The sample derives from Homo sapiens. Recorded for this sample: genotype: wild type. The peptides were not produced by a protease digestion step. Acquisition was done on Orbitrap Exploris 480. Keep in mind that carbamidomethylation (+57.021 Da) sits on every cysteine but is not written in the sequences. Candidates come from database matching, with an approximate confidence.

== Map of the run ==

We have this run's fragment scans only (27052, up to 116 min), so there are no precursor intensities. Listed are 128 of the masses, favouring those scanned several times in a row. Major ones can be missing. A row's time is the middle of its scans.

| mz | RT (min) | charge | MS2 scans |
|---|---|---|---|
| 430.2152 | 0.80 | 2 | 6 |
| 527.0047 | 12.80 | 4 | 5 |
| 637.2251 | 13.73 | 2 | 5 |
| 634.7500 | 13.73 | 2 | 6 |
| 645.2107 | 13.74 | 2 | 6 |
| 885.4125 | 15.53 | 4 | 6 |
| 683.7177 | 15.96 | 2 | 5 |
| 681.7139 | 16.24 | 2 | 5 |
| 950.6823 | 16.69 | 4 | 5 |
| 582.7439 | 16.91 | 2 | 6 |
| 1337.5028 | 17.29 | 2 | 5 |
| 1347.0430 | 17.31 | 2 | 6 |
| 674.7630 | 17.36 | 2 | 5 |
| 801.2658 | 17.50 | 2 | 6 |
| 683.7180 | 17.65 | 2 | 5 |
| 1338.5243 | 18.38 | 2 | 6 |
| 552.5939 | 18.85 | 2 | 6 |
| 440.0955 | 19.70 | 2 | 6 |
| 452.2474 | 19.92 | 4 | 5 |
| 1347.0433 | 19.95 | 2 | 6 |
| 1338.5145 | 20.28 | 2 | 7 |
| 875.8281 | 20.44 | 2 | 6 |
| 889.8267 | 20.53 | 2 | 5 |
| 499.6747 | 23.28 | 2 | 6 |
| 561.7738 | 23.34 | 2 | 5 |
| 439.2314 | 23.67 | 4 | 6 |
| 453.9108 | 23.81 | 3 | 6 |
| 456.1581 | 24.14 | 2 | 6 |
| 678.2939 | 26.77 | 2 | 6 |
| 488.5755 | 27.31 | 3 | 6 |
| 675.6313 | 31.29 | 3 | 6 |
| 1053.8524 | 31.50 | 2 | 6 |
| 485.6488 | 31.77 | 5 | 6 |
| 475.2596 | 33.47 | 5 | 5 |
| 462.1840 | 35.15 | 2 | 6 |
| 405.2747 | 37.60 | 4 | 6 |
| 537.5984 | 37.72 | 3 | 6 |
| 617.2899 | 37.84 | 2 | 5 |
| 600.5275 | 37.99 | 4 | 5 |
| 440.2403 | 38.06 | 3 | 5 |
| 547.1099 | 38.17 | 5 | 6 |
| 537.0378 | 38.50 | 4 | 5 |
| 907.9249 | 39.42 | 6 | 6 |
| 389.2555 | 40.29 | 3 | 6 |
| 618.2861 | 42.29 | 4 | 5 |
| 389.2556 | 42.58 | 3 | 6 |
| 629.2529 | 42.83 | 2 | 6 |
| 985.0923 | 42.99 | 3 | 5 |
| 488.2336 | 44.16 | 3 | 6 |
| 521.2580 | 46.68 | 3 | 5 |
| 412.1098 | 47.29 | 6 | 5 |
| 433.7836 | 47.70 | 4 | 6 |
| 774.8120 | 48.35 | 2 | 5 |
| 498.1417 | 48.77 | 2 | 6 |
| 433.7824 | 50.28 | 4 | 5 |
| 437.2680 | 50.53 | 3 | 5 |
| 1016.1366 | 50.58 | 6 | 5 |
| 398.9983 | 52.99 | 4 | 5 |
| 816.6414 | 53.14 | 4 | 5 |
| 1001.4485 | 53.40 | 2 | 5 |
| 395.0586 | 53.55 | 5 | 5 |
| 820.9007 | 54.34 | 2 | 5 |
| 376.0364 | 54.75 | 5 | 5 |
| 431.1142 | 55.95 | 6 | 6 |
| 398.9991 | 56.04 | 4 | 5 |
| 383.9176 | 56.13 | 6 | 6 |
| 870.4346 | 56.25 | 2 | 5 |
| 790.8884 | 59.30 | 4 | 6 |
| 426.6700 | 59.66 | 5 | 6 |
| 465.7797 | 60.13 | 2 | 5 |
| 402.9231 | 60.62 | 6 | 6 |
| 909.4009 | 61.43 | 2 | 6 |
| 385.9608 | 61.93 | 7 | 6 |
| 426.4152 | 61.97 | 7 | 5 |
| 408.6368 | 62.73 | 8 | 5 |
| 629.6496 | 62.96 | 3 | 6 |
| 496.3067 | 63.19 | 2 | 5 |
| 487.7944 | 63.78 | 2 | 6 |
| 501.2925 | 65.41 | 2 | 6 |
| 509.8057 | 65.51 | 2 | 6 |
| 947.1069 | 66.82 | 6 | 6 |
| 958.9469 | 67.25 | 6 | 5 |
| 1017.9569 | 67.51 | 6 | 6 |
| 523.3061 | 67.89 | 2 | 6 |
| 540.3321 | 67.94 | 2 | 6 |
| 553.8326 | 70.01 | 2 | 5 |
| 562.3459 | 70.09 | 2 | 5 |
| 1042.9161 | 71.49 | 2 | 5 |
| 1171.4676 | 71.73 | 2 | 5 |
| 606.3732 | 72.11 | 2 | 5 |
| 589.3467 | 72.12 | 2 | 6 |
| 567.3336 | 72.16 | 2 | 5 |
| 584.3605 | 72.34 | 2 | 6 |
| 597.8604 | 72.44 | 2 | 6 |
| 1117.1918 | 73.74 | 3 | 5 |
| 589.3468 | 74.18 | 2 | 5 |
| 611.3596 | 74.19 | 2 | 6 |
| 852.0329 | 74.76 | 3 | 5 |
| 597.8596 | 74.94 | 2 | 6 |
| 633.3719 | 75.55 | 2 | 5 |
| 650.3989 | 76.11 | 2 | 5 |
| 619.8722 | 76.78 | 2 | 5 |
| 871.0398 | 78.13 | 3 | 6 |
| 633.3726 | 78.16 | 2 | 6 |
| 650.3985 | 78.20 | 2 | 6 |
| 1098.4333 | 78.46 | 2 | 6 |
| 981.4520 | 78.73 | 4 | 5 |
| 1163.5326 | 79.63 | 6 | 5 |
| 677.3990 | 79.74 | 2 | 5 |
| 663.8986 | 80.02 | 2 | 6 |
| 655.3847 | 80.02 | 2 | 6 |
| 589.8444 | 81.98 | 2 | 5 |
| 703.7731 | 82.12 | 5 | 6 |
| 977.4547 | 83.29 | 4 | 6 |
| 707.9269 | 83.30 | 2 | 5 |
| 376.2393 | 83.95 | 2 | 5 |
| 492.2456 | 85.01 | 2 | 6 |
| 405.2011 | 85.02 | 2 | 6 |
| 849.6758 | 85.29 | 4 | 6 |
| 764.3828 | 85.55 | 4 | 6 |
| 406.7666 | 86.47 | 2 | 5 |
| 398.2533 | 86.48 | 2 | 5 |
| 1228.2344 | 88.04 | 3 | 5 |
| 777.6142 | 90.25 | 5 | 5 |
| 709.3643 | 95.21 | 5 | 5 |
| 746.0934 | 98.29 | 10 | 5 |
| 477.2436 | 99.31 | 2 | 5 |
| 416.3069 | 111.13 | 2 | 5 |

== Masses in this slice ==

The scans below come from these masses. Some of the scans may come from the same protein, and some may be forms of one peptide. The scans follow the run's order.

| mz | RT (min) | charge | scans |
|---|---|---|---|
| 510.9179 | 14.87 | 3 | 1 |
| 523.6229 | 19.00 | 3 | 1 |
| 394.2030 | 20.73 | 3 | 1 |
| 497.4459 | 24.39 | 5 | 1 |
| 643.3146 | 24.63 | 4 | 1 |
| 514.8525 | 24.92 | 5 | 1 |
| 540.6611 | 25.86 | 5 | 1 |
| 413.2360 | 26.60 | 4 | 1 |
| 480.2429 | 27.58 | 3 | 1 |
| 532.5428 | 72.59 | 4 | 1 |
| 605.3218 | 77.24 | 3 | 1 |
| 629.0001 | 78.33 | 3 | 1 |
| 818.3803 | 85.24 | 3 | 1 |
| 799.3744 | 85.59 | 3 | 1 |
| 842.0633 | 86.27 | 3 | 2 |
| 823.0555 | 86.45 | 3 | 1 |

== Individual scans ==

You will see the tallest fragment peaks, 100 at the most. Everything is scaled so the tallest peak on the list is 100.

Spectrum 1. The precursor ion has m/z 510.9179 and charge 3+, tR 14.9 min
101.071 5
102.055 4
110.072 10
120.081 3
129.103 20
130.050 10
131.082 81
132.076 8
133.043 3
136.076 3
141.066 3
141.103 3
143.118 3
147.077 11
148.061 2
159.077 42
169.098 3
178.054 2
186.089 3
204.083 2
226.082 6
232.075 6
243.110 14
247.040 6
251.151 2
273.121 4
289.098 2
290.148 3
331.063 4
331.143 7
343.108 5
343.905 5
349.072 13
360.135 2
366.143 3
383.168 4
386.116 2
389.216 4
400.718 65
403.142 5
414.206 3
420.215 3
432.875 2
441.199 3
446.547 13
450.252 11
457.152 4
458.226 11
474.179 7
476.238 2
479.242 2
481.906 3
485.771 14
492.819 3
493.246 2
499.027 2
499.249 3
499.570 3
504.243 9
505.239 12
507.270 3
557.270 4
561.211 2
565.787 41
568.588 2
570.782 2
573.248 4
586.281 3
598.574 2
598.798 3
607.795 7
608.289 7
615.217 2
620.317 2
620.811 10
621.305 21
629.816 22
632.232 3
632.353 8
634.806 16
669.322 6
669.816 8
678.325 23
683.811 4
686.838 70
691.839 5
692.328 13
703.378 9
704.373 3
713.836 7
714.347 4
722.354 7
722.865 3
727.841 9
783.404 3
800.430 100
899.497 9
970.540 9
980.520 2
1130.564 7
Fragment assignments: y_3 +RVD (389.216), y_4 +D (504.243), y_6 +AK (703.378), y_7 +P (800.430), y_7^2 (400.718), y_8 +V (899.497), y_8^2 (450.252), y_9 +A (970.540), y_9^2 (485.771), y_10 +C (1130.564), y_10^2 (565.787), y_11^2 +Q (629.816), y_11^3 (420.215), y_12^2 +N (686.838), y_12^3 (458.226), y_13^2 +A (722.354), y_13^3 (481.906), b_2 +SA (159.077), b_3 +N (273.121), b_5 +QC (561.211), y_7-NH3 (783.404), y_10-NH3^2 (557.270), y_11-H2O^2 (620.811), y_11-NH3^2 (621.305), y_12-NH3^2 (678.325), y_13-NH3^2 (713.836), b_2-H2O (141.066), b_4-H2O (383.168), b_6-NH3 (615.217), a_2 (131.082), parent-NH3^3 (505.239), int. PA-CO (141.103), int. PA (169.098), int. AN (186.089), int. CA (232.075), int. NQ (243.110), int. QC (289.098), int. CAV (331.143), int. QCA (360.135), int. NQC (403.142), int. ANQC (474.179), imm(Q) (101.071), imm(C(cam)) (133.043)
Leading candidate: SANQCAVPAKDRVD
P(correct): 99%
From: Trefoil factor 3 (TFF3, Q07654)

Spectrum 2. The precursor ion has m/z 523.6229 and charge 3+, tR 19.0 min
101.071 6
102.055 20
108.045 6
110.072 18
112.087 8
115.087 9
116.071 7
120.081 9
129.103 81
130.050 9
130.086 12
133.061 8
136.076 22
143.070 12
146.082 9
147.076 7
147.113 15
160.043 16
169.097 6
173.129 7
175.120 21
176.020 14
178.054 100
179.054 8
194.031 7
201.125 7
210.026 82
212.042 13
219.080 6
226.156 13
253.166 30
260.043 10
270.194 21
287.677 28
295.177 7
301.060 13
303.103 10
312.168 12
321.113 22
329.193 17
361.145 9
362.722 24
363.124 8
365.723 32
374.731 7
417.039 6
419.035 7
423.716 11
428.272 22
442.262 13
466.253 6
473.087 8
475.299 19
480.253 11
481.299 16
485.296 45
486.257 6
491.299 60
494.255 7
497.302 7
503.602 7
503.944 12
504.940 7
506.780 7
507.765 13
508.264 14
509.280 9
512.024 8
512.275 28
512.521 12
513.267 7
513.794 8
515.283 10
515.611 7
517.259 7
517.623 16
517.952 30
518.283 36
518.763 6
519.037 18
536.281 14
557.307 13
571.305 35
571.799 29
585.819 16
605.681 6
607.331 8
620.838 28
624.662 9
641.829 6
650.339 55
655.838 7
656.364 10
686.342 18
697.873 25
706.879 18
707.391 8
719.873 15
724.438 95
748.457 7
Fragment assignments: y_1 +R (175.120), y_3 +PG (329.193), y_5 +EV (557.307), y_6 +E (686.342), y_10^2 (536.281), y_11^2 +V (585.819), y_12^2 +E (650.339), b_2 +LR (270.194), b_6 (656.364), b_8^2 +AR (442.262), b_9^2 +E (506.780), b_10^2 +E (571.305), b_11^2 +V (620.838), b_13^2 +PG (697.873), y_3-NH3 (312.168), y_12-NH3^2 (641.829), y_13-NH3^2 (719.873), b_2-NH3 (253.166), parent-H2O^3 (517.623), parent-NH3^3 (517.952), imm(E) (102.055), imm(R-NH3) (112.087), parent-NH3^3 isotope (518.283)
Leading candidate: LREVSAAREEVPGR
P(correct): 99%
From: V-type proton ATPase subunit B, kidney isoform (ATP6V1B1, P15313) (or a close relative)

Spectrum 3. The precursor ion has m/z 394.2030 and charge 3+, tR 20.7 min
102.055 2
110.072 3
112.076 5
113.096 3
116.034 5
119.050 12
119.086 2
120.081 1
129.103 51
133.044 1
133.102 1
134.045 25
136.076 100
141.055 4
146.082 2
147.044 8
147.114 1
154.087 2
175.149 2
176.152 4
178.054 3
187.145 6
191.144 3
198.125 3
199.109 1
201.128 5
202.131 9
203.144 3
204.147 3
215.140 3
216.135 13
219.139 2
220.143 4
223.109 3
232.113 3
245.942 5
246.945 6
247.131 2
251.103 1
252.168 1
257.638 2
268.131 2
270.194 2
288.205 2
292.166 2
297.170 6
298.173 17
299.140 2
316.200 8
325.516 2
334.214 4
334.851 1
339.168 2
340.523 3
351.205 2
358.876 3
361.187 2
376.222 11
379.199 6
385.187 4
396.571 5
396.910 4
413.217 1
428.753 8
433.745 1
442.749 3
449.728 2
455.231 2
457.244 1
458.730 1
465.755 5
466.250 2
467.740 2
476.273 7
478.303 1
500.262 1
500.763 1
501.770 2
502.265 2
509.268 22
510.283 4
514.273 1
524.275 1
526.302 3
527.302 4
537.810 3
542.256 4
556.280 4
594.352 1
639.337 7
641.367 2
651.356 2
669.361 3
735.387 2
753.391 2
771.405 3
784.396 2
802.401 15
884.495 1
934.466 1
Fragment assignments: y_1 +D (134.045), y_2 +I (247.131), y_4 +KT (476.273), y_5 +Y (639.337), y_6 +Y (802.401), y_7^2 +K (465.755), y_8^2 +S (509.268), b_2 +YS (251.103), b_3 +K (379.199), b_4 +Y (542.256), b_7 +YKT (934.466), b_7^2 (467.740), b_8^2 +I (524.275), y_1-H2O (116.034), y_6-H2O (784.396), y_7-NH3^2 (457.244), y_8-H2O^2 (500.262), b_3-H2O (361.187), b_7-H2O^2 (458.730), a_2 (223.109), a_3 (351.205), int. TI-CO (187.145), int. SK-H2O (198.125), int. TI (215.140), int. SK (216.135), int. KY (292.166), int. KYY (455.231), int. YYKT (556.280), imm(Y) (136.076), y_8-H2O^2 isotope (500.763)
Leading candidate: YSKYYKTID
P(correct): 99%
From: Keratin, type I cytoskeletal 10 (KRT10, P13645) (or a close relative), a common contaminant

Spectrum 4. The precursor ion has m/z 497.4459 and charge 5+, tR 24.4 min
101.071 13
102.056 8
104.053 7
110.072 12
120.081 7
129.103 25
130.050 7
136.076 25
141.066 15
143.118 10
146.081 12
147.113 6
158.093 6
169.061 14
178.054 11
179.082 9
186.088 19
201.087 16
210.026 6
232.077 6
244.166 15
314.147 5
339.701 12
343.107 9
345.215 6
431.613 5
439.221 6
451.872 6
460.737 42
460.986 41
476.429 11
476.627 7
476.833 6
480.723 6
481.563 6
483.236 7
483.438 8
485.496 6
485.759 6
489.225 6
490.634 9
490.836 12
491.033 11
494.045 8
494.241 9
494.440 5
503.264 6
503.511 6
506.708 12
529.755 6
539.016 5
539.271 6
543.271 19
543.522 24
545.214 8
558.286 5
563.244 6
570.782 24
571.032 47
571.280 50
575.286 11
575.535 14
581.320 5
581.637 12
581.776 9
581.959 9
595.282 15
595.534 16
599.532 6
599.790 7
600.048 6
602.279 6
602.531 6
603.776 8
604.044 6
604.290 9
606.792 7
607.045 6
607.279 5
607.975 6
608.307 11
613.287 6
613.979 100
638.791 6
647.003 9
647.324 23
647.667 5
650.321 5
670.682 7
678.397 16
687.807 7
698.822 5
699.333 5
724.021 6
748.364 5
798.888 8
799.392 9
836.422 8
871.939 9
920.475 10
Fragment assignments: y_1 +K (147.113), y_2 +P (244.166), y_3 +T (345.215), y_6 +PHV (678.397), y_6^2 (339.701), y_9^2 +CGY (529.755), y_14^2 (836.422), y_15^2 +A (871.939), y_16^2 +P (920.475), y_16^3 (613.979), y_17^3 +V (647.003), y_18^3 +A (670.682), y_19^3 +C (724.021), y_21^5 +NQ (483.236), b_2 +AN (186.088), b_3 +Q (314.147), b_5 +CA (545.214), y_1-H2O (129.103), b_2-NH3 (169.061), b_12-NH3^2 (647.324), a_2 (158.093), parent-NH3^5 (494.045), imm(Q) (101.071), imm(H) (110.072), imm(Y) (136.076), y_21^5 isotope (483.438), parent-NH3^5 isotope (494.241), parent-NH3^5 2nd isotope (494.440)
Leading candidate: ANQCAVPAKDRVDCGYPHVTPK
P(correct): 99%
From: Trefoil factor 3 (TFF3, Q07654)

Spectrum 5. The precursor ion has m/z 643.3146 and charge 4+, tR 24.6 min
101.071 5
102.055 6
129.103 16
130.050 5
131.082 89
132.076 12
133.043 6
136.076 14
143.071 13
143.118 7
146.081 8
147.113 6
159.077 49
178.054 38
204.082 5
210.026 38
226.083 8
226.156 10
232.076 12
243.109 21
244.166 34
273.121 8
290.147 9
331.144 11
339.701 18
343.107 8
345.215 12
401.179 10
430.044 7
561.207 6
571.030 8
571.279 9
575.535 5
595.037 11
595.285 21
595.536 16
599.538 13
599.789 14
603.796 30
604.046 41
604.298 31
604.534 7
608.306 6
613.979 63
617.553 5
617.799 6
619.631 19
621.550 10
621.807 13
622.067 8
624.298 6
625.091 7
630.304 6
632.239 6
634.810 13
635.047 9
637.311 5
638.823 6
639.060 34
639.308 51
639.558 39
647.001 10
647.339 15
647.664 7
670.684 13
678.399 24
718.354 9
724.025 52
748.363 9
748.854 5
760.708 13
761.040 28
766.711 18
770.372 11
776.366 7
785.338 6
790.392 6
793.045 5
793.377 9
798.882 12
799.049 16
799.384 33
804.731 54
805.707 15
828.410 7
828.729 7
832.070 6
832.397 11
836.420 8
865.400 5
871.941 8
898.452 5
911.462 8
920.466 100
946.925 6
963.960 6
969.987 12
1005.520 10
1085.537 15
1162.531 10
Compared with scan 4, the neutral mass is about 87.04 Da heavier. The peaks in common include scan 4's y_6^2, y_14^2, y_15^2, y_16^2, y_16^3, y_17^3, y_18^3 and y_19^3. Shifted by that mass: scan 4's b_2 to 273.121 (b_3 here), b_3 to 401.179 (b_4 here), b_5 to 632.239 (b_6 here).
Fragment assignments: y_1 +K (147.113), y_2 +P (244.166), y_3 +T (345.215), y_6 +PHV (678.399), y_6^2 (339.701), y_14^2 (836.420), y_15^2 +A (871.941), y_16^2 +P (920.466), y_16^3 (613.979), y_17^2 +V (969.987), y_17^3 (647.001), y_18^2 +A (1005.520), y_18^3 (670.684), y_19^2 +C (1085.537), y_19^3 (724.025), y_20^3 +Q (766.711), y_21^3 +N (804.731), y_21^4 (603.796), y_22^3 +A (828.410), b_2 +SA (159.077), b_3 +N (273.121), b_4 +Q (401.179), b_5 +C (561.207), b_6 +A (632.239), b_16^2 (865.400), b_17^2 +Y (946.925), b_21^3 (776.366), y_1-H2O (129.103), y_2-H2O (226.156), y_16-H2O^2 (911.462), b_14-NH3^2 (748.363), a_2 (131.082), parent-NH3^4 (639.060), int. CA-CO (204.082), int. CA (232.076), int. NQ (243.109), int. CAV (331.144), imm(Q) (101.071), imm(C(cam)) (133.043), imm(Y) (136.076), y_21^4 isotope (604.046), y_21^4 2nd isotope (604.298), parent-NH3^4 isotope (639.308), parent-NH3^4 2nd isotope (639.558), y_17^3 isotope (647.339)
Leading candidate: SANQCAVPAKDRVDCGYPHVTPK
P(correct): 99%
From: Trefoil factor 3 (TFF3, Q07654)

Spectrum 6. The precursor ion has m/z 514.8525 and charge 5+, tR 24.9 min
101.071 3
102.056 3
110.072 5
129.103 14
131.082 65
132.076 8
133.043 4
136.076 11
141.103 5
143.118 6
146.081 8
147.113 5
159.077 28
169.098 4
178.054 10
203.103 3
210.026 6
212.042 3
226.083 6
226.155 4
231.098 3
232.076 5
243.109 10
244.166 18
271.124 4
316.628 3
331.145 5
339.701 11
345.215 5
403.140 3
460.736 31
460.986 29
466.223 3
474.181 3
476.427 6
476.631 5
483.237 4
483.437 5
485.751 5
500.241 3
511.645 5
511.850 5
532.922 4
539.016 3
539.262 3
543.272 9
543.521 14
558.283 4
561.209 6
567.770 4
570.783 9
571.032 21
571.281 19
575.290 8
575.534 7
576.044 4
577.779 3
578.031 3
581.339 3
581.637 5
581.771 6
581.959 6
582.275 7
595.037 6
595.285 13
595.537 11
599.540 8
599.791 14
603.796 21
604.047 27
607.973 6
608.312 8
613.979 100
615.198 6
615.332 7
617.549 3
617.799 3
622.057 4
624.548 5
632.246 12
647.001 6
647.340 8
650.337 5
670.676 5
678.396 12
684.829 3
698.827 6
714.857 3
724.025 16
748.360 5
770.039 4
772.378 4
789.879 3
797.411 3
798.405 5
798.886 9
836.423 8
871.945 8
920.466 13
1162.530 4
Same neutral mass as scan 5, at another charge and at about the same time. The peaks in common include that scan's y_6^2, y_14^2, y_15^2, y_16^2, y_16^3, y_17^3, y_18^3 and y_19^3.
Fragment assignments: y_1 +K (147.113), y_2 +P (244.166), y_3 +T (345.215), y_5 +HV (581.339), y_6 +P (678.396), y_6^2 (339.701), y_12^2 (714.857), y_13^2 +D (772.378), y_14^2 +K (836.423), y_15^2 +A (871.945), y_16^2 +P (920.466), y_16^3 (613.979), y_17^3 +V (647.001), y_18^3 +A (670.676), y_19^3 +C (724.025), y_21^5 +NQ (483.237), b_2 +SA (159.077), b_5 +NQC (561.209), b_6 +A (632.246), y_1-H2O (129.103), y_2-H2O (226.155), b_14-NH3^2 (748.360), a_2 (131.082), int. CAV (331.145), int. NQC (403.140), int. ANQC (474.181), imm(Q) (101.071), imm(H) (110.072), imm(C(cam)) (133.043), imm(Y) (136.076), y_21^5 isotope (483.437), y_17^3 isotope (647.340)
Leading candidate: SANQCAVPAKDRVDCGYPHVTPK
P(correct): 99%
From: Trefoil factor 3 (TFF3, Q07654)

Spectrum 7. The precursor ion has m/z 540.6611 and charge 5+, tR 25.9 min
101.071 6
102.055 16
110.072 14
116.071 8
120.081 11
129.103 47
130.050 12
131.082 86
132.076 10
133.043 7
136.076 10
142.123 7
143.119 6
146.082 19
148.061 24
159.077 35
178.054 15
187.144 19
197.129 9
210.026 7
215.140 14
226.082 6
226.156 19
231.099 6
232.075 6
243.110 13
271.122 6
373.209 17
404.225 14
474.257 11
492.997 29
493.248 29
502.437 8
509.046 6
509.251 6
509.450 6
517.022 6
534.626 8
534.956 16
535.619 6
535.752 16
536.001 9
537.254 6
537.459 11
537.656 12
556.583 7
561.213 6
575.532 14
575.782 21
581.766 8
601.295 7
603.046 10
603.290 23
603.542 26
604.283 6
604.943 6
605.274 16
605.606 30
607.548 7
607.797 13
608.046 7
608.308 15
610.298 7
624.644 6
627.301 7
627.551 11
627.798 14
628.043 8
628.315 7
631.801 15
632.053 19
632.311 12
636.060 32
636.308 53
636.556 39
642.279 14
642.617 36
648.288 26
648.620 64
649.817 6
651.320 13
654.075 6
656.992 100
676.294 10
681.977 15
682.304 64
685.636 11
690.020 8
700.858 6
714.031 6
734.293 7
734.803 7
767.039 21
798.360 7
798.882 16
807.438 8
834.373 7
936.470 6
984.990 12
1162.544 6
Compared with scan 5, the neutral mass is about 129.04 Da heavier. The peaks in common include that scan's b_2 and b_5. Moved by the same mass, divided by the ion's charge: that scan's y_2 to 373.209 (y_3 here), y_3 to 474.257 (y_4 here), y_6 to 807.438 (y_7 here), y_6^2 to 404.225 (y_7^2 here), y_15^2 to 936.470 (y_16^2 here).
Fragment assignments: y_1 +E (148.061), y_3 +PK (373.209), y_4 +T (474.257), y_7 +PHV (807.438), y_7^2 (404.225), y_16^2 (936.470), y_16^3 (624.644), y_17^2 +P (984.990), y_17^3 (656.992), y_18^3 +V (690.020), y_20^3 +CA (767.039), y_22^5 +NQ (509.046), b_2 +SA (159.077), b_5 +NQC (561.213), b_12^2 (649.817), y_1-H2O (130.050), a_2 (131.082), parent-NH3^5 (537.254), imm(Q) (101.071), imm(E) (102.055), imm(H) (110.072), imm(C(cam)) (133.043), imm(Y) (136.076), y_22^5 isotope (509.251), y_22^5 2nd isotope (509.450), parent-NH3^5 isotope (537.459), parent-NH3^5 2nd isotope (537.656)
Leading candidate: SANQCAVPAKDRVDCGYPHVTPKE
P(correct): 90%
From: Trefoil factor 3 (TFF3, Q07654)

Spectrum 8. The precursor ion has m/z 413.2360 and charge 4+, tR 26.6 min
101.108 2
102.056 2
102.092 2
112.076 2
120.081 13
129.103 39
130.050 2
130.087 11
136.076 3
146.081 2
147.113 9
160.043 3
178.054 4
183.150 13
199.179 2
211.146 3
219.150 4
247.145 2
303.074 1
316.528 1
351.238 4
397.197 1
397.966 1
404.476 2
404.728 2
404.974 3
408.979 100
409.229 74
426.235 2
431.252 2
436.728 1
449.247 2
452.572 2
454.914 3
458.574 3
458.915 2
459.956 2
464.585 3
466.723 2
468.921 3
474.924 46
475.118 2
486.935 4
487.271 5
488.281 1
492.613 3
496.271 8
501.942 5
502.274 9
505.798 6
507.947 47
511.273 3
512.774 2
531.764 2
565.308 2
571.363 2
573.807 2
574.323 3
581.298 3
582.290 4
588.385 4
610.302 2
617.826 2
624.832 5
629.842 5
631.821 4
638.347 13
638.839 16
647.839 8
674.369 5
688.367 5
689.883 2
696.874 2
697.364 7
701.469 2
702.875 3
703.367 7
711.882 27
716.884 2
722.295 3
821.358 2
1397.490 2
Fragment assignments: y_1 +K (147.113), y_5 (588.385), y_6 +L (701.469), y_6^2 (351.238), y_10^2 (638.347), y_11^2 +F (711.882), y_11^3 (474.924), y_12^3 +V (507.947), b_12^3 (501.942), y_1-H2O (129.103), y_1-NH3 (130.087), y_5-NH3 (571.363), y_9-NH3^2 (565.308), y_11-H2O^2 (702.875), y_11-NH3^2 (703.367), b_2-NH3 (211.146), b_7-NH3^2 (466.723), a_1 (101.108), parent-NH3^4 (408.979), int. VF-CO (219.150), int. VF (247.145), imm(E) (102.056), imm(F) (120.081), parent-NH3^4 isotope (409.229)
Leading candidate: KVFERCELARTLK
P(correct): 99%
From: Lysozyme C (LYZ, P61626)

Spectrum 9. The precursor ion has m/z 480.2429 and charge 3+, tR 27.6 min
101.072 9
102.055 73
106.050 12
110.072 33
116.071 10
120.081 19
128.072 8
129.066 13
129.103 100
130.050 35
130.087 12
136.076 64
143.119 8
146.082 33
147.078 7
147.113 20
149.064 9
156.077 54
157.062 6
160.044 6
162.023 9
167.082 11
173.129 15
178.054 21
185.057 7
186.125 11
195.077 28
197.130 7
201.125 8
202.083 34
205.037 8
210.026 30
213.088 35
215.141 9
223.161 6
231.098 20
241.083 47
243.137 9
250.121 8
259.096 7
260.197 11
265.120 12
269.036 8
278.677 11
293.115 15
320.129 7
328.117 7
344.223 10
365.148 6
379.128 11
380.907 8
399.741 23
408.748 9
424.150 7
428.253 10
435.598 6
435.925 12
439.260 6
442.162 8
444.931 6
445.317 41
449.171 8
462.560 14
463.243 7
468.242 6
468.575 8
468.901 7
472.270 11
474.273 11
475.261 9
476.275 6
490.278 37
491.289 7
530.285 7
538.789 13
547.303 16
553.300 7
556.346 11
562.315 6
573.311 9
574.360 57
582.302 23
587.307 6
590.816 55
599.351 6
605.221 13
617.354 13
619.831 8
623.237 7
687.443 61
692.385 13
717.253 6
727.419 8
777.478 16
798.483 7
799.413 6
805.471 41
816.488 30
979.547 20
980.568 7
Fragment assignments: y_1 +K (147.113), y_2 +I (260.197), y_4 +GK (445.317), y_4^2 (223.161), y_5 +E (574.360), y_6 +L (687.443), y_6^2 (344.223), y_7 +E (816.488), y_7^2 (408.748), y_8 +Y (979.547), y_8^2 (490.278), y_9^2 +N (547.303), y_10^2 +S (590.816), b_2 +EE (259.096), b_5 +SNY (623.237), y_1-H2O (129.103), y_1-NH3 (130.087), y_5-H2O (556.346), y_5-H2O^2 (278.677), y_7-H2O (798.483), y_7-H2O^2 (399.741), y_9-NH3^2 (538.789), y_10-NH3^2 (582.302), b_2-H2O (241.083), b_3-H2O (328.117), b_4-H2O (442.162), b_5-H2O (605.221), a_1 (102.055), a_2 (231.098), int. GK (186.125), int. SN (202.083), int. EL-CO (215.141), int. EL (243.137), int. YE-CO (265.120), int. YE (293.115), int. SNY (365.148), int. LEGK (428.253), imm(Y) (136.076)
Leading candidate: EESNYELEGKIK
P(correct): 99%
From: Keratin, type I cytoskeletal 10 (KRT10, P13645) (or a close relative), a common contaminant

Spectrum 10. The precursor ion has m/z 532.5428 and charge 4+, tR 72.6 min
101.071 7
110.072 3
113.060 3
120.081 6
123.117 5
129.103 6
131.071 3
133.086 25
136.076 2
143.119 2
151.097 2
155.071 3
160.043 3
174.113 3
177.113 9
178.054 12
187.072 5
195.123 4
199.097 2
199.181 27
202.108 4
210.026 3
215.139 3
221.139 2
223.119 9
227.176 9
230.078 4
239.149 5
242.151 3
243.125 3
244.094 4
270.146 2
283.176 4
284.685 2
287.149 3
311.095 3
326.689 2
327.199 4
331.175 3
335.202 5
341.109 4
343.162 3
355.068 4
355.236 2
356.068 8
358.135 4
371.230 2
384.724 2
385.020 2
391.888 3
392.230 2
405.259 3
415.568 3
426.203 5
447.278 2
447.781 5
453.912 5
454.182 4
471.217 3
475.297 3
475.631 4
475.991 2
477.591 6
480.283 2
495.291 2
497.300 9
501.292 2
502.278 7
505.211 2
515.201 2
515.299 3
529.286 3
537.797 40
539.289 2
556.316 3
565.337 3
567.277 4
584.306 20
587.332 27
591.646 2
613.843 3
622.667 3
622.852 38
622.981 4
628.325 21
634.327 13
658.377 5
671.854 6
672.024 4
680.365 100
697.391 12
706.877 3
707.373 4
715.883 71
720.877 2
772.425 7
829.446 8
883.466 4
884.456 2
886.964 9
Fragment assignments: y_8^2 (502.278), y_9^2 +A (537.797), y_10^2 +V (587.332), y_10^3 (391.888), y_11^2 +A (622.852), y_11^3 (415.568), y_12^2 +D (680.365), y_12^3 (453.912), y_13^2 +A (715.883), y_13^3 (477.591), y_14^2 +I (772.425), y_15^2 +N (829.446), y_16^2 +D (886.964), y_16^3 (591.646), y_17^3 +Q (634.327), y_18^3 +L (672.024), b_2 +LL (227.176), b_3 +Q (355.236), b_5 +DN (584.306), b_6 +I (697.391), y_9-NH3^2 (529.286), y_11-H2O^2 (613.843), y_12-NH3^2 (671.854), y_13-H2O^2 (706.877), y_13-NH3^2 (707.373), b_5-NH3 (567.277), a_2 (199.181), int. AD (187.072), int. DN (230.078), int. LQ (242.151), int. QD (244.094), int. DNI (343.162), int. QDN (358.135), imm(Q) (101.071)
Leading candidate: LLQDNIADAVACAKRVVRD
P(correct): 99%
From: Lysozyme C (LYZ, P61626)

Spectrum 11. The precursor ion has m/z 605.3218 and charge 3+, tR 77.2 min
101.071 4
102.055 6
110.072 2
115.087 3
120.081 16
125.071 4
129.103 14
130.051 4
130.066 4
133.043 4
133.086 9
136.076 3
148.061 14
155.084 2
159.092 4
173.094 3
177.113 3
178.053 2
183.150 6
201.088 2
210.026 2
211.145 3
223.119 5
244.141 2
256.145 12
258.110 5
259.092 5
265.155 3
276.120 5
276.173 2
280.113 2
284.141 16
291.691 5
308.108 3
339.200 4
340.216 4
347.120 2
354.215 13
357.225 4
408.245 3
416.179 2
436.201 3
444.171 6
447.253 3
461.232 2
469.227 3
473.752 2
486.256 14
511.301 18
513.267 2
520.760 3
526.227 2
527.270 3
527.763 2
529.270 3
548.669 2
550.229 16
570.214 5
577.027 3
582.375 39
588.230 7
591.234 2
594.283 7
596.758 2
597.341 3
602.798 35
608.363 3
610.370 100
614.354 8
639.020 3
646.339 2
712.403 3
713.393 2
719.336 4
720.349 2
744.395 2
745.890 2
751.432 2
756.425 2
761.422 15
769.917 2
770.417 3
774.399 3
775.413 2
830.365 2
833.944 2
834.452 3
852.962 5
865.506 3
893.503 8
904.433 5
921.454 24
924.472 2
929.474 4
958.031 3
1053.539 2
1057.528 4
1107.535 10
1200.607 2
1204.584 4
Fragment assignments: y_1 +E (148.061), y_2 +Q (276.120), y_4 +PL (486.256), y_5 +K (614.354), y_6 +F (761.422), y_7 +C (921.454), y_7^2 (461.232), y_8 +W (1107.535), y_9 +P (1204.584), y_9^2 (602.798), b_2 +SR (244.141), b_3 +I (357.225), b_5 +PG (511.301), b_6 +V (610.370), b_7^2 +P (354.215), b_8 +W (893.503), b_8^2 (447.253), b_9 +C (1053.539), b_9^2 (527.270), b_10 +F (1200.607), b_13^2 +KPL (769.917), b_14^2 +Q (833.944), y_1-H2O (130.051), y_2-H2O (258.110), y_2-NH3 (259.092), y_4-NH3 (469.227), y_6-NH3 (744.395), y_7-NH3 (904.433), y_9-NH3^2 (594.283), a_6 (582.375), a_8 (865.506), int. PG (155.084), int. IP-CO (183.150), int. IP (211.145), int. PW-CO (256.145), int. FK (276.173), int. CF-CO (280.113), int. PW (284.141), int. CF (308.108), int. WC (347.120), int. CFK (436.201), int. PWC (444.171), int. PWCFK (719.336), imm(Q) (101.071), imm(E) (102.055), imm(F) (120.081), imm(C(cam)) (133.043), imm(W) (159.092), b_13^2 isotope (770.417), b_14^2 isotope (834.452)
Leading candidate: SRIPGVPWCFKPLQE
P(correct): 99%
From: Trefoil factor 3 (TFF3, Q07654)

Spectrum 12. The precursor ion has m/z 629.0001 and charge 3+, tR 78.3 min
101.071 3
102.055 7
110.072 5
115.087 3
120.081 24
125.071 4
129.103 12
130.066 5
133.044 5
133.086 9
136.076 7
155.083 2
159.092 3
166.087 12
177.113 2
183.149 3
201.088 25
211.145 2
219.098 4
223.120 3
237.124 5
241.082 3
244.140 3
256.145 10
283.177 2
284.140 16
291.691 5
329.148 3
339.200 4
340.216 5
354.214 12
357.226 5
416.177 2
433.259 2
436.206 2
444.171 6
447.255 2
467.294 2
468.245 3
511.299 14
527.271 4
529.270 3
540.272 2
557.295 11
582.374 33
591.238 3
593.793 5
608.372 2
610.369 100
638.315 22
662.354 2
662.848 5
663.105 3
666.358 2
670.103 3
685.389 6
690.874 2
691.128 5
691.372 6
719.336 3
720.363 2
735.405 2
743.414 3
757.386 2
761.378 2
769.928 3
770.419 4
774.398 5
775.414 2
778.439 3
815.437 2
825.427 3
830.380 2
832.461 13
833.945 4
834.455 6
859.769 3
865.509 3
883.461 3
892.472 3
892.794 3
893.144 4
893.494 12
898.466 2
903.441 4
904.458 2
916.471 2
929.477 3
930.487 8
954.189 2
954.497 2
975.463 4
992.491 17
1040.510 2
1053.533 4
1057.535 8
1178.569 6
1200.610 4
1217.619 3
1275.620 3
Compared with scan 11, this peptide measures about 71.03 Da heavier. Shared peaks include scan 11's b_7^2, b_8, b_8^2, b_9, b_9^2, b_10, b_13^2 and b_14^2. Moved by the same mass: that scan's y_1 to 219.098 (y_2 here), y_4 to 557.295 (y_5 here), y_5 to 685.389 (y_6 here), y_6 to 832.461 (y_7 here), y_7 to 992.491 (y_8 here).
Fragment assignments: y_2 +EA (219.098), y_5 +PLQ (557.295), y_6 +K (685.389), y_7 +F (832.461), y_8 +C (992.491), y_9 +W (1178.569), y_10 +P (1275.620), y_10^2 (638.315), b_2 +SR (244.140), b_3 +I (357.226), b_5 +PG (511.299), b_6 +V (610.369), b_7^2 +P (354.214), b_8 +W (893.494), b_8^2 (447.255), b_9 +C (1053.533), b_9^2 (527.271), b_10 +F (1200.610), b_13^2 +KPL (769.928), b_14^2 +Q (833.945), b_15^2 +E (898.466), y_2-H2O (201.088), y_3-H2O (329.148), y_5-NH3 (540.272), y_7-NH3 (815.437), y_8-NH3 (975.463), a_6 (582.374), a_8 (865.509), int. PG (155.083), int. IP-CO (183.149), int. IP (211.145), int. PW-CO (256.145), int. PW (284.140), int. PWC (444.171), int. PLQE (468.245), int. PWCF (591.238), int. PWCFK (719.336), imm(Q) (101.071), imm(E) (102.055), imm(F) (120.081), imm(C(cam)) (133.044), imm(W) (159.092)
Leading candidate: SRIPGVPWCFKPLQEA
P(correct): 99%
From: Trefoil factor 3 (TFF3, Q07654)

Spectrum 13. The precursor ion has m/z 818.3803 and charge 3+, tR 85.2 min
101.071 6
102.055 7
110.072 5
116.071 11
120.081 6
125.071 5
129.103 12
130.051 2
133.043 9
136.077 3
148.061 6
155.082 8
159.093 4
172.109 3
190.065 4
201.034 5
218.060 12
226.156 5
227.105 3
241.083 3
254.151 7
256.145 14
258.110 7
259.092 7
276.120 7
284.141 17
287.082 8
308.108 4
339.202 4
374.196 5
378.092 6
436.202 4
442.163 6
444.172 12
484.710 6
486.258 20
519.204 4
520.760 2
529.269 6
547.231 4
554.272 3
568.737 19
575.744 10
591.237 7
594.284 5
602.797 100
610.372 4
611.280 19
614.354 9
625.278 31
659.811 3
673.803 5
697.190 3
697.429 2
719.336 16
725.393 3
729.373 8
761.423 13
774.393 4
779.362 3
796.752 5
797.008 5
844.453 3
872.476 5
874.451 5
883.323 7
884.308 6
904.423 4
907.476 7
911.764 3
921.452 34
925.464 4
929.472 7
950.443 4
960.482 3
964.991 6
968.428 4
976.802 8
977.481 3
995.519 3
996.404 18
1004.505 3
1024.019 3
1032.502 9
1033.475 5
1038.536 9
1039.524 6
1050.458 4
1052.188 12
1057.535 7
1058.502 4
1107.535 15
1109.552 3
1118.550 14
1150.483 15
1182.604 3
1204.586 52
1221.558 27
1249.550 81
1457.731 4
Compared with scan 11, the neutral mass is about 639.18 Da heavier. Shared peaks include scan 11's y_2, y_4, y_5, y_6, y_7, y_8, y_9 and y_9^2. Moved by the same mass, divided by the ion's charge: scan 11's b_2 to 883.323 (b_7 here), b_3 to 996.404 (b_8 here), b_5 to 1150.483 (b_10 here), b_6 to 1249.550 (b_11 here), b_7^2 to 673.803 (b_12^2 here).
Fragment assignments: y_1 +E (148.061), y_2 +Q (276.120), y_4 +PL (486.258), y_5 +K (614.354), y_6 +F (761.423), y_7 +C (921.452), y_8 +W (1107.535), y_8^2 (554.272), y_9 +P (1204.586), y_9^2 (602.797), y_12 +PGV (1457.731), y_12^2 (729.373), y_15^2 +SRI (907.476), y_16^2 +D (964.991), y_17^2 +F (1038.536), y_18^2 +C (1118.550), b_2 +GC (218.060), b_3 +C (378.092), b_7 (883.323), b_7^2 (442.163), b_8 +I (996.404), b_9^2 +P (547.231), b_10 +G (1150.483), b_10^2 (575.744), b_11 +V (1249.550), b_11^2 (625.278), b_12^2 +P (673.803), y_1-H2O (130.051), y_2-H2O (258.110), y_2-NH3 (259.092), y_7-NH3 (904.423), y_9-NH3^2 (594.284), a_2 (190.065), a_11 (1221.558), int. PG (155.082), int. KP (226.156), int. PGV (254.151), int. PW-CO (256.145), int. PW (284.141), int. CF (308.108), int. PLQ (339.202), int. CFK (436.202), int. PWC (444.172), int. PWCF (591.237), int. PWCFK (719.336), imm(Q) (101.071), imm(E) (102.055), imm(F) (120.081), imm(C(cam)) (133.043), imm(W) (159.093)
Leading candidate: GCCFDSRIPGVPWCFKPLQE
P(correct): 99%
From: Trefoil factor 3 (TFF3, Q07654)

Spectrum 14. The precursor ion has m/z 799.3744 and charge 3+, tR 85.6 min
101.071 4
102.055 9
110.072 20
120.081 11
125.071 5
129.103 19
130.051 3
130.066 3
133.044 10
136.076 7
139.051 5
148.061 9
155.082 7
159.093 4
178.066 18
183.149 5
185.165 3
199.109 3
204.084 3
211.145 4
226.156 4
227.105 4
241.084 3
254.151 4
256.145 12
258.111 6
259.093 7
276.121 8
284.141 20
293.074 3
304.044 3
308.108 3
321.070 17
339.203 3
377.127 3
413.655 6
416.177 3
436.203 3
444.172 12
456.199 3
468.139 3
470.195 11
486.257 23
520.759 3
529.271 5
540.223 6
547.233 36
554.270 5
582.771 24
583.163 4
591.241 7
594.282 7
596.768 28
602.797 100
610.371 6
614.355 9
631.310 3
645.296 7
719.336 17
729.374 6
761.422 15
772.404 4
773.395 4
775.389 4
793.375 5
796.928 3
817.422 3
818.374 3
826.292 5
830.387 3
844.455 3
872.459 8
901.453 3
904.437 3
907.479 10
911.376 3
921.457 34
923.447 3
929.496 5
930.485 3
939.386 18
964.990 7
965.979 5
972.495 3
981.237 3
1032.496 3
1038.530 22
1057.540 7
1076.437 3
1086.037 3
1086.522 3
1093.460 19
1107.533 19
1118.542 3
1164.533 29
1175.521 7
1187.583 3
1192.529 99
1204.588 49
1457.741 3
Against scan 13, this peptide measures about 57.02 Da lighter. Recurring here: that scan's y_9, y_9^2, y_12, y_12^2, y_15^2, y_16^2, y_17^2 and y_18^2. Moved by the same mass, divided by the ion's charge: that scan's b_3 to 321.070 (b_2 here), b_7 to 826.292 (b_6 here), b_7^2 to 413.655 (b_6^2 here), b_8 to 939.386 (b_7 here), b_10 to 1093.460 (b_9 here).
Fragment assignments: y_1 +E (148.061), y_2 +Q (276.121), y_4 +PL (486.257), y_5 +K (614.355), y_6 +F (761.422), y_7 +C (921.457), y_8 +W (1107.533), y_8^2 (554.270), y_9 +P (1204.588), y_9^2 (602.797), y_12 +PGV (1457.741), y_12^2 (729.374), y_15^2 +SRI (907.479), y_16^2 +D (964.990), y_17^2 +F (1038.530), y_18^2 +C (1118.542), b_2 +CC (321.070), b_3 +F (468.139), b_4 +D (583.163), b_6 +SR (826.292), b_6^2 (413.655), b_7 +I (939.386), b_7^2 (470.195), b_9 +PG (1093.460), b_9^2 (547.233), b_10 +V (1192.529), b_10^2 (596.768), b_11^2 +P (645.296), y_1-H2O (130.051), y_2-H2O (258.111), y_2-NH3 (259.093), y_7-NH3 (904.437), y_9-NH3^2 (594.282), b_9-NH3 (1076.437), a_1 (133.044), a_2 (293.074), a_10 (1164.533), parent-H2O^3 (793.375), int. PG (155.082), int. IP-CO (183.149), int. IP (211.145), int. KP (226.156), int. PGV (254.151), int. PW-CO (256.145), int. PW (284.141), int. CF (308.108), int. PLQ (339.203), int. CFK (436.203), int. PWC (444.172), int. PWCF (591.241), int. PWCFK (719.336), imm(Q) (101.071), imm(E) (102.055), imm(F) (120.081), imm(W) (159.093)
Leading candidate: CCFDSRIPGVPWCFKPLQE
P(correct): 99%
From: Trefoil factor 3 (TFF3, Q07654)

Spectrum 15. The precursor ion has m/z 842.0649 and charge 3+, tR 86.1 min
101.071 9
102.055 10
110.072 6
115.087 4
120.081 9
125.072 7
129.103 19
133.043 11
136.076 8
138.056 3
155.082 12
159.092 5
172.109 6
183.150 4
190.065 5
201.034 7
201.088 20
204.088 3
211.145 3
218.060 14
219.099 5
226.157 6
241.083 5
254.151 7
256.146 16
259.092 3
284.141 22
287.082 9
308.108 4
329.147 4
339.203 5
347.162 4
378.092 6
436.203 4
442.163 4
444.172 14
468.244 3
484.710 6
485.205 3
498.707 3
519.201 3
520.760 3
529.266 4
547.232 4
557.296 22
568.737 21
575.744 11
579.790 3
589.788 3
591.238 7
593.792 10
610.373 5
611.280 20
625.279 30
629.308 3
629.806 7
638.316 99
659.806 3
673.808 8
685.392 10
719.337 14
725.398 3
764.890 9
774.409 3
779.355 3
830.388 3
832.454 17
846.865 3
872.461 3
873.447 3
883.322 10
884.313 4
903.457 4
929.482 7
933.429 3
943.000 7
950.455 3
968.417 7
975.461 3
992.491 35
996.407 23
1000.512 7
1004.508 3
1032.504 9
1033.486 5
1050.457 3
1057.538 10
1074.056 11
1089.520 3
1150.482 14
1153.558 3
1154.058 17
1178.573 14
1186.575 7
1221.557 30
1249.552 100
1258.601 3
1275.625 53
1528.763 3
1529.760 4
Compared with scan 13, this peptide measures about 71.05 Da heavier. Shared peaks include that scan's b_7^2, b_8, b_9^2, b_10, b_10^2, b_11, b_11^2 and b_12^2. Shifted by that mass, divided by the ion's charge: that scan's y_5 to 685.392 (y_6 here), y_7 to 992.491 (y_8 here), y_8 to 1178.573 (y_9 here), y_8^2 to 589.788 (y_9^2 here), y_9 to 1275.625 (y_10 here).
Fragment assignments: y_2 +EA (219.099), y_3 +Q (347.162), y_5 +PL (557.296), y_6 +K (685.392), y_7 +F (832.454), y_8 +C (992.491), y_9 +W (1178.573), y_9^2 (589.788), y_10 +P (1275.625), y_10^2 (638.316), y_13 +PGV (1528.763), y_13^2 (764.890), y_16^2 +SRI (943.000), y_17^2 +D (1000.512), y_18^2 +F (1074.056), y_19^2 +C (1154.058), b_2 +GC (218.060), b_3 +C (378.092), b_7 (883.322), b_7^2 (442.163), b_8 +I (996.407), b_8^2 (498.707), b_9^2 +P (547.232), b_10 +G (1150.482), b_10^2 (575.744), b_11 +V (1249.552), b_11^2 (625.279), b_12^2 +P (673.808), b_14^2 +WC (846.865), b_18^2 (1089.520), y_2-H2O (201.088), y_3-H2O (329.147), y_8-NH3 (975.461), y_10-NH3 (1258.601), y_10-H2O^2 (629.308), y_10-NH3^2 (629.806), a_2 (190.065), a_8 (968.417), a_11 (1221.557), int. PG (155.082), int. IP-CO (183.150), int. IP (211.145), int. KP (226.157), int. PGV (254.151), int. PW-CO (256.146), int. PW (284.141), int. CF (308.108), int. PLQ (339.203), int. CFK (436.203), int. PWC (444.172), int. PLQE (468.244), int. PWCF (591.238), int. PWCFK (719.337), imm(Q) (101.071), imm(E) (102.055), imm(F) (120.081), imm(C(cam)) (133.043), imm(W) (159.092), y_13 isotope (1529.760)
Leading candidate: GCCFDSRIPGVPWCFKPLQEA
P(correct): 99%
From: Trefoil factor 3 (TFF3, Q07654)

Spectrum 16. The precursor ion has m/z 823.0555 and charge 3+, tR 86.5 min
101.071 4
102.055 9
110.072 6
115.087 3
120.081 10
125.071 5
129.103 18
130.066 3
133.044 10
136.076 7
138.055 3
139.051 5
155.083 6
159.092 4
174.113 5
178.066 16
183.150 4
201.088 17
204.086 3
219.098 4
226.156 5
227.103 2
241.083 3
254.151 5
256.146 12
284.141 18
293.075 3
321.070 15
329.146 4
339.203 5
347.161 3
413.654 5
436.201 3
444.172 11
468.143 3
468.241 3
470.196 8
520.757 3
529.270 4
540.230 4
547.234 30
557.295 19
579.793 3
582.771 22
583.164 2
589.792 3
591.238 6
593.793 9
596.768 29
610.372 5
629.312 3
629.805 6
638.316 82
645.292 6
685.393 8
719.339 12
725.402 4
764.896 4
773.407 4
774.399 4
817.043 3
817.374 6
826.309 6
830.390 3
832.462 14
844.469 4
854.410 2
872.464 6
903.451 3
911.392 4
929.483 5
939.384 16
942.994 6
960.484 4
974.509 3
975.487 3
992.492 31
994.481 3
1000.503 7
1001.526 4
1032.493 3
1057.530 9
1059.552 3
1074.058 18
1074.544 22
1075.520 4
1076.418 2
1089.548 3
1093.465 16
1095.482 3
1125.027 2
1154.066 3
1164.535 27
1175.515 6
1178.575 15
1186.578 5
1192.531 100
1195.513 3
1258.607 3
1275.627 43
Relative to scan 15, this peptide measures about 57.03 Da lighter. Shared peaks include that scan's y_9^2, y_10, y_10^2, y_13^2, y_16^2, y_17^2, y_18^2 and y_19^2. Shifted by that mass, divided by the ion's charge: scan 15's b_3 to 321.070 (b_2 here), b_7 to 826.309 (b_6 here), b_7^2 to 413.654 (b_6^2 here), b_8 to 939.384 (b_7 here), b_8^2 to 470.196 (b_7^2 here).
Fragment assignments: y_2 +EA (219.098), y_3 +Q (347.161), y_5 +PL (557.295), y_6 +K (685.393), y_7 +F (832.462), y_8 +C (992.492), y_9 +W (1178.575), y_9^2 (589.792), y_10 +P (1275.627), y_10^2 (638.316), y_13^2 +PGV (764.896), y_16^2 +SRI (942.994), y_17^2 +D (1000.503), y_18^2 +F (1074.058), y_19^2 +C (1154.066), b_2 +CC (321.070), b_3 +F (468.143), b_4 +D (583.164), b_6 +SR (826.309), b_6^2 (413.654), b_7 +I (939.384), b_7^2 (470.196), b_9 +PG (1093.465), b_9^2 (547.234), b_10 +V (1192.531), b_10^2 (596.768), b_11^2 +P (645.292), b_18^2 (1125.027), y_2-H2O (201.088), y_3-H2O (329.146), y_10-NH3 (1258.607), y_10-H2O^2 (629.312), y_10-NH3^2 (629.805), b_9-NH3 (1076.418), b_10-NH3 (1175.515), a_1 (133.044), a_2 (293.075), a_7 (911.392), a_10 (1164.535), parent-H2O^3 (817.043), parent-NH3^3 (817.374), int. PG (155.083), int. KP (226.156), int. PGV (254.151), int. PW-CO (256.146), int. PW (284.141), int. PLQ (339.203), int. CFK (436.201), int. PWC (444.172), int. PWCF (591.238), int. PWCFK (719.339), imm(Q) (101.071), imm(E) (102.055), imm(F) (120.081), imm(W) (159.092)
Leading candidate: CCFDSRIPGVPWCFKPLQEA
P(correct): 99%
From: Trefoil factor 3 (TFF3, Q07654)

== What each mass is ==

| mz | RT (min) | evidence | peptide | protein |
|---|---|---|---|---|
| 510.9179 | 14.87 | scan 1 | SANQCAVPAKDRVD | TFF3 |
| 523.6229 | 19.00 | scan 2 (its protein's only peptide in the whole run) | LREVSAAREEVPGR | ATP6V1B1 (or a close relative) (rests on one peptide) |
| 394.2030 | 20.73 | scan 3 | YSKYYKTID | KRT10 (or a close relative), a contaminant |
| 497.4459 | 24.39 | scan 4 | ANQCAVPAKDRVDCGYPHVTPK | TFF3 |
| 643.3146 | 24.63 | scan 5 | SANQCAVPAKDRVDCGYPHVTPK | TFF3 |
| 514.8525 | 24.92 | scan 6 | SANQCAVPAKDRVDCGYPHVTPK | TFF3 |
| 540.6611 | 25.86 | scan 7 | SANQCAVPAKDRVDCGYPHVTPKE | TFF3 |
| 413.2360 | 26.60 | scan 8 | KVFERCELARTLK | LYZ |
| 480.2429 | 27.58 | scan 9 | EESNYELEGKIK | KRT10 (or a close relative), a contaminant |
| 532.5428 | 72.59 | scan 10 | LLQDNIADAVACAKRVVRD | LYZ |
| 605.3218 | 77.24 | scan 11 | SRIPGVPWCFKPLQE | TFF3 |
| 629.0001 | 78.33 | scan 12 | SRIPGVPWCFKPLQEA | TFF3 |
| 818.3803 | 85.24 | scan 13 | GCCFDSRIPGVPWCFKPLQE | TFF3 |
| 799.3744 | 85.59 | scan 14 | CCFDSRIPGVPWCFKPLQE | TFF3 |
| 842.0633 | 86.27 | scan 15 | GCCFDSRIPGVPWCFKPLQEA | TFF3 |
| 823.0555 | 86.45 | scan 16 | CCFDSRIPGVPWCFKPLQEA | TFF3 |

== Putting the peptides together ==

- Scans 1, 4, 5, 6, 7, 11, 12, 13, 14, 15 and 16: 10 peptides of Trefoil factor 3 (TFF3, Q07654). These scans cover residues 28-51 and 56-76 of its 80 residues.
- Scans 3 and 9: 2 peptides of Keratin, type I cytoskeletal 10 (KRT10, P13645), a common contaminant. These scans cover residues 168-179 and 196-204 of its 584 residues.
- Scans 8 and 10: 2 peptides of Lysozyme C (LYZ, P61626). These scans cover residues 19-31 and 102-120 of its 148 residues.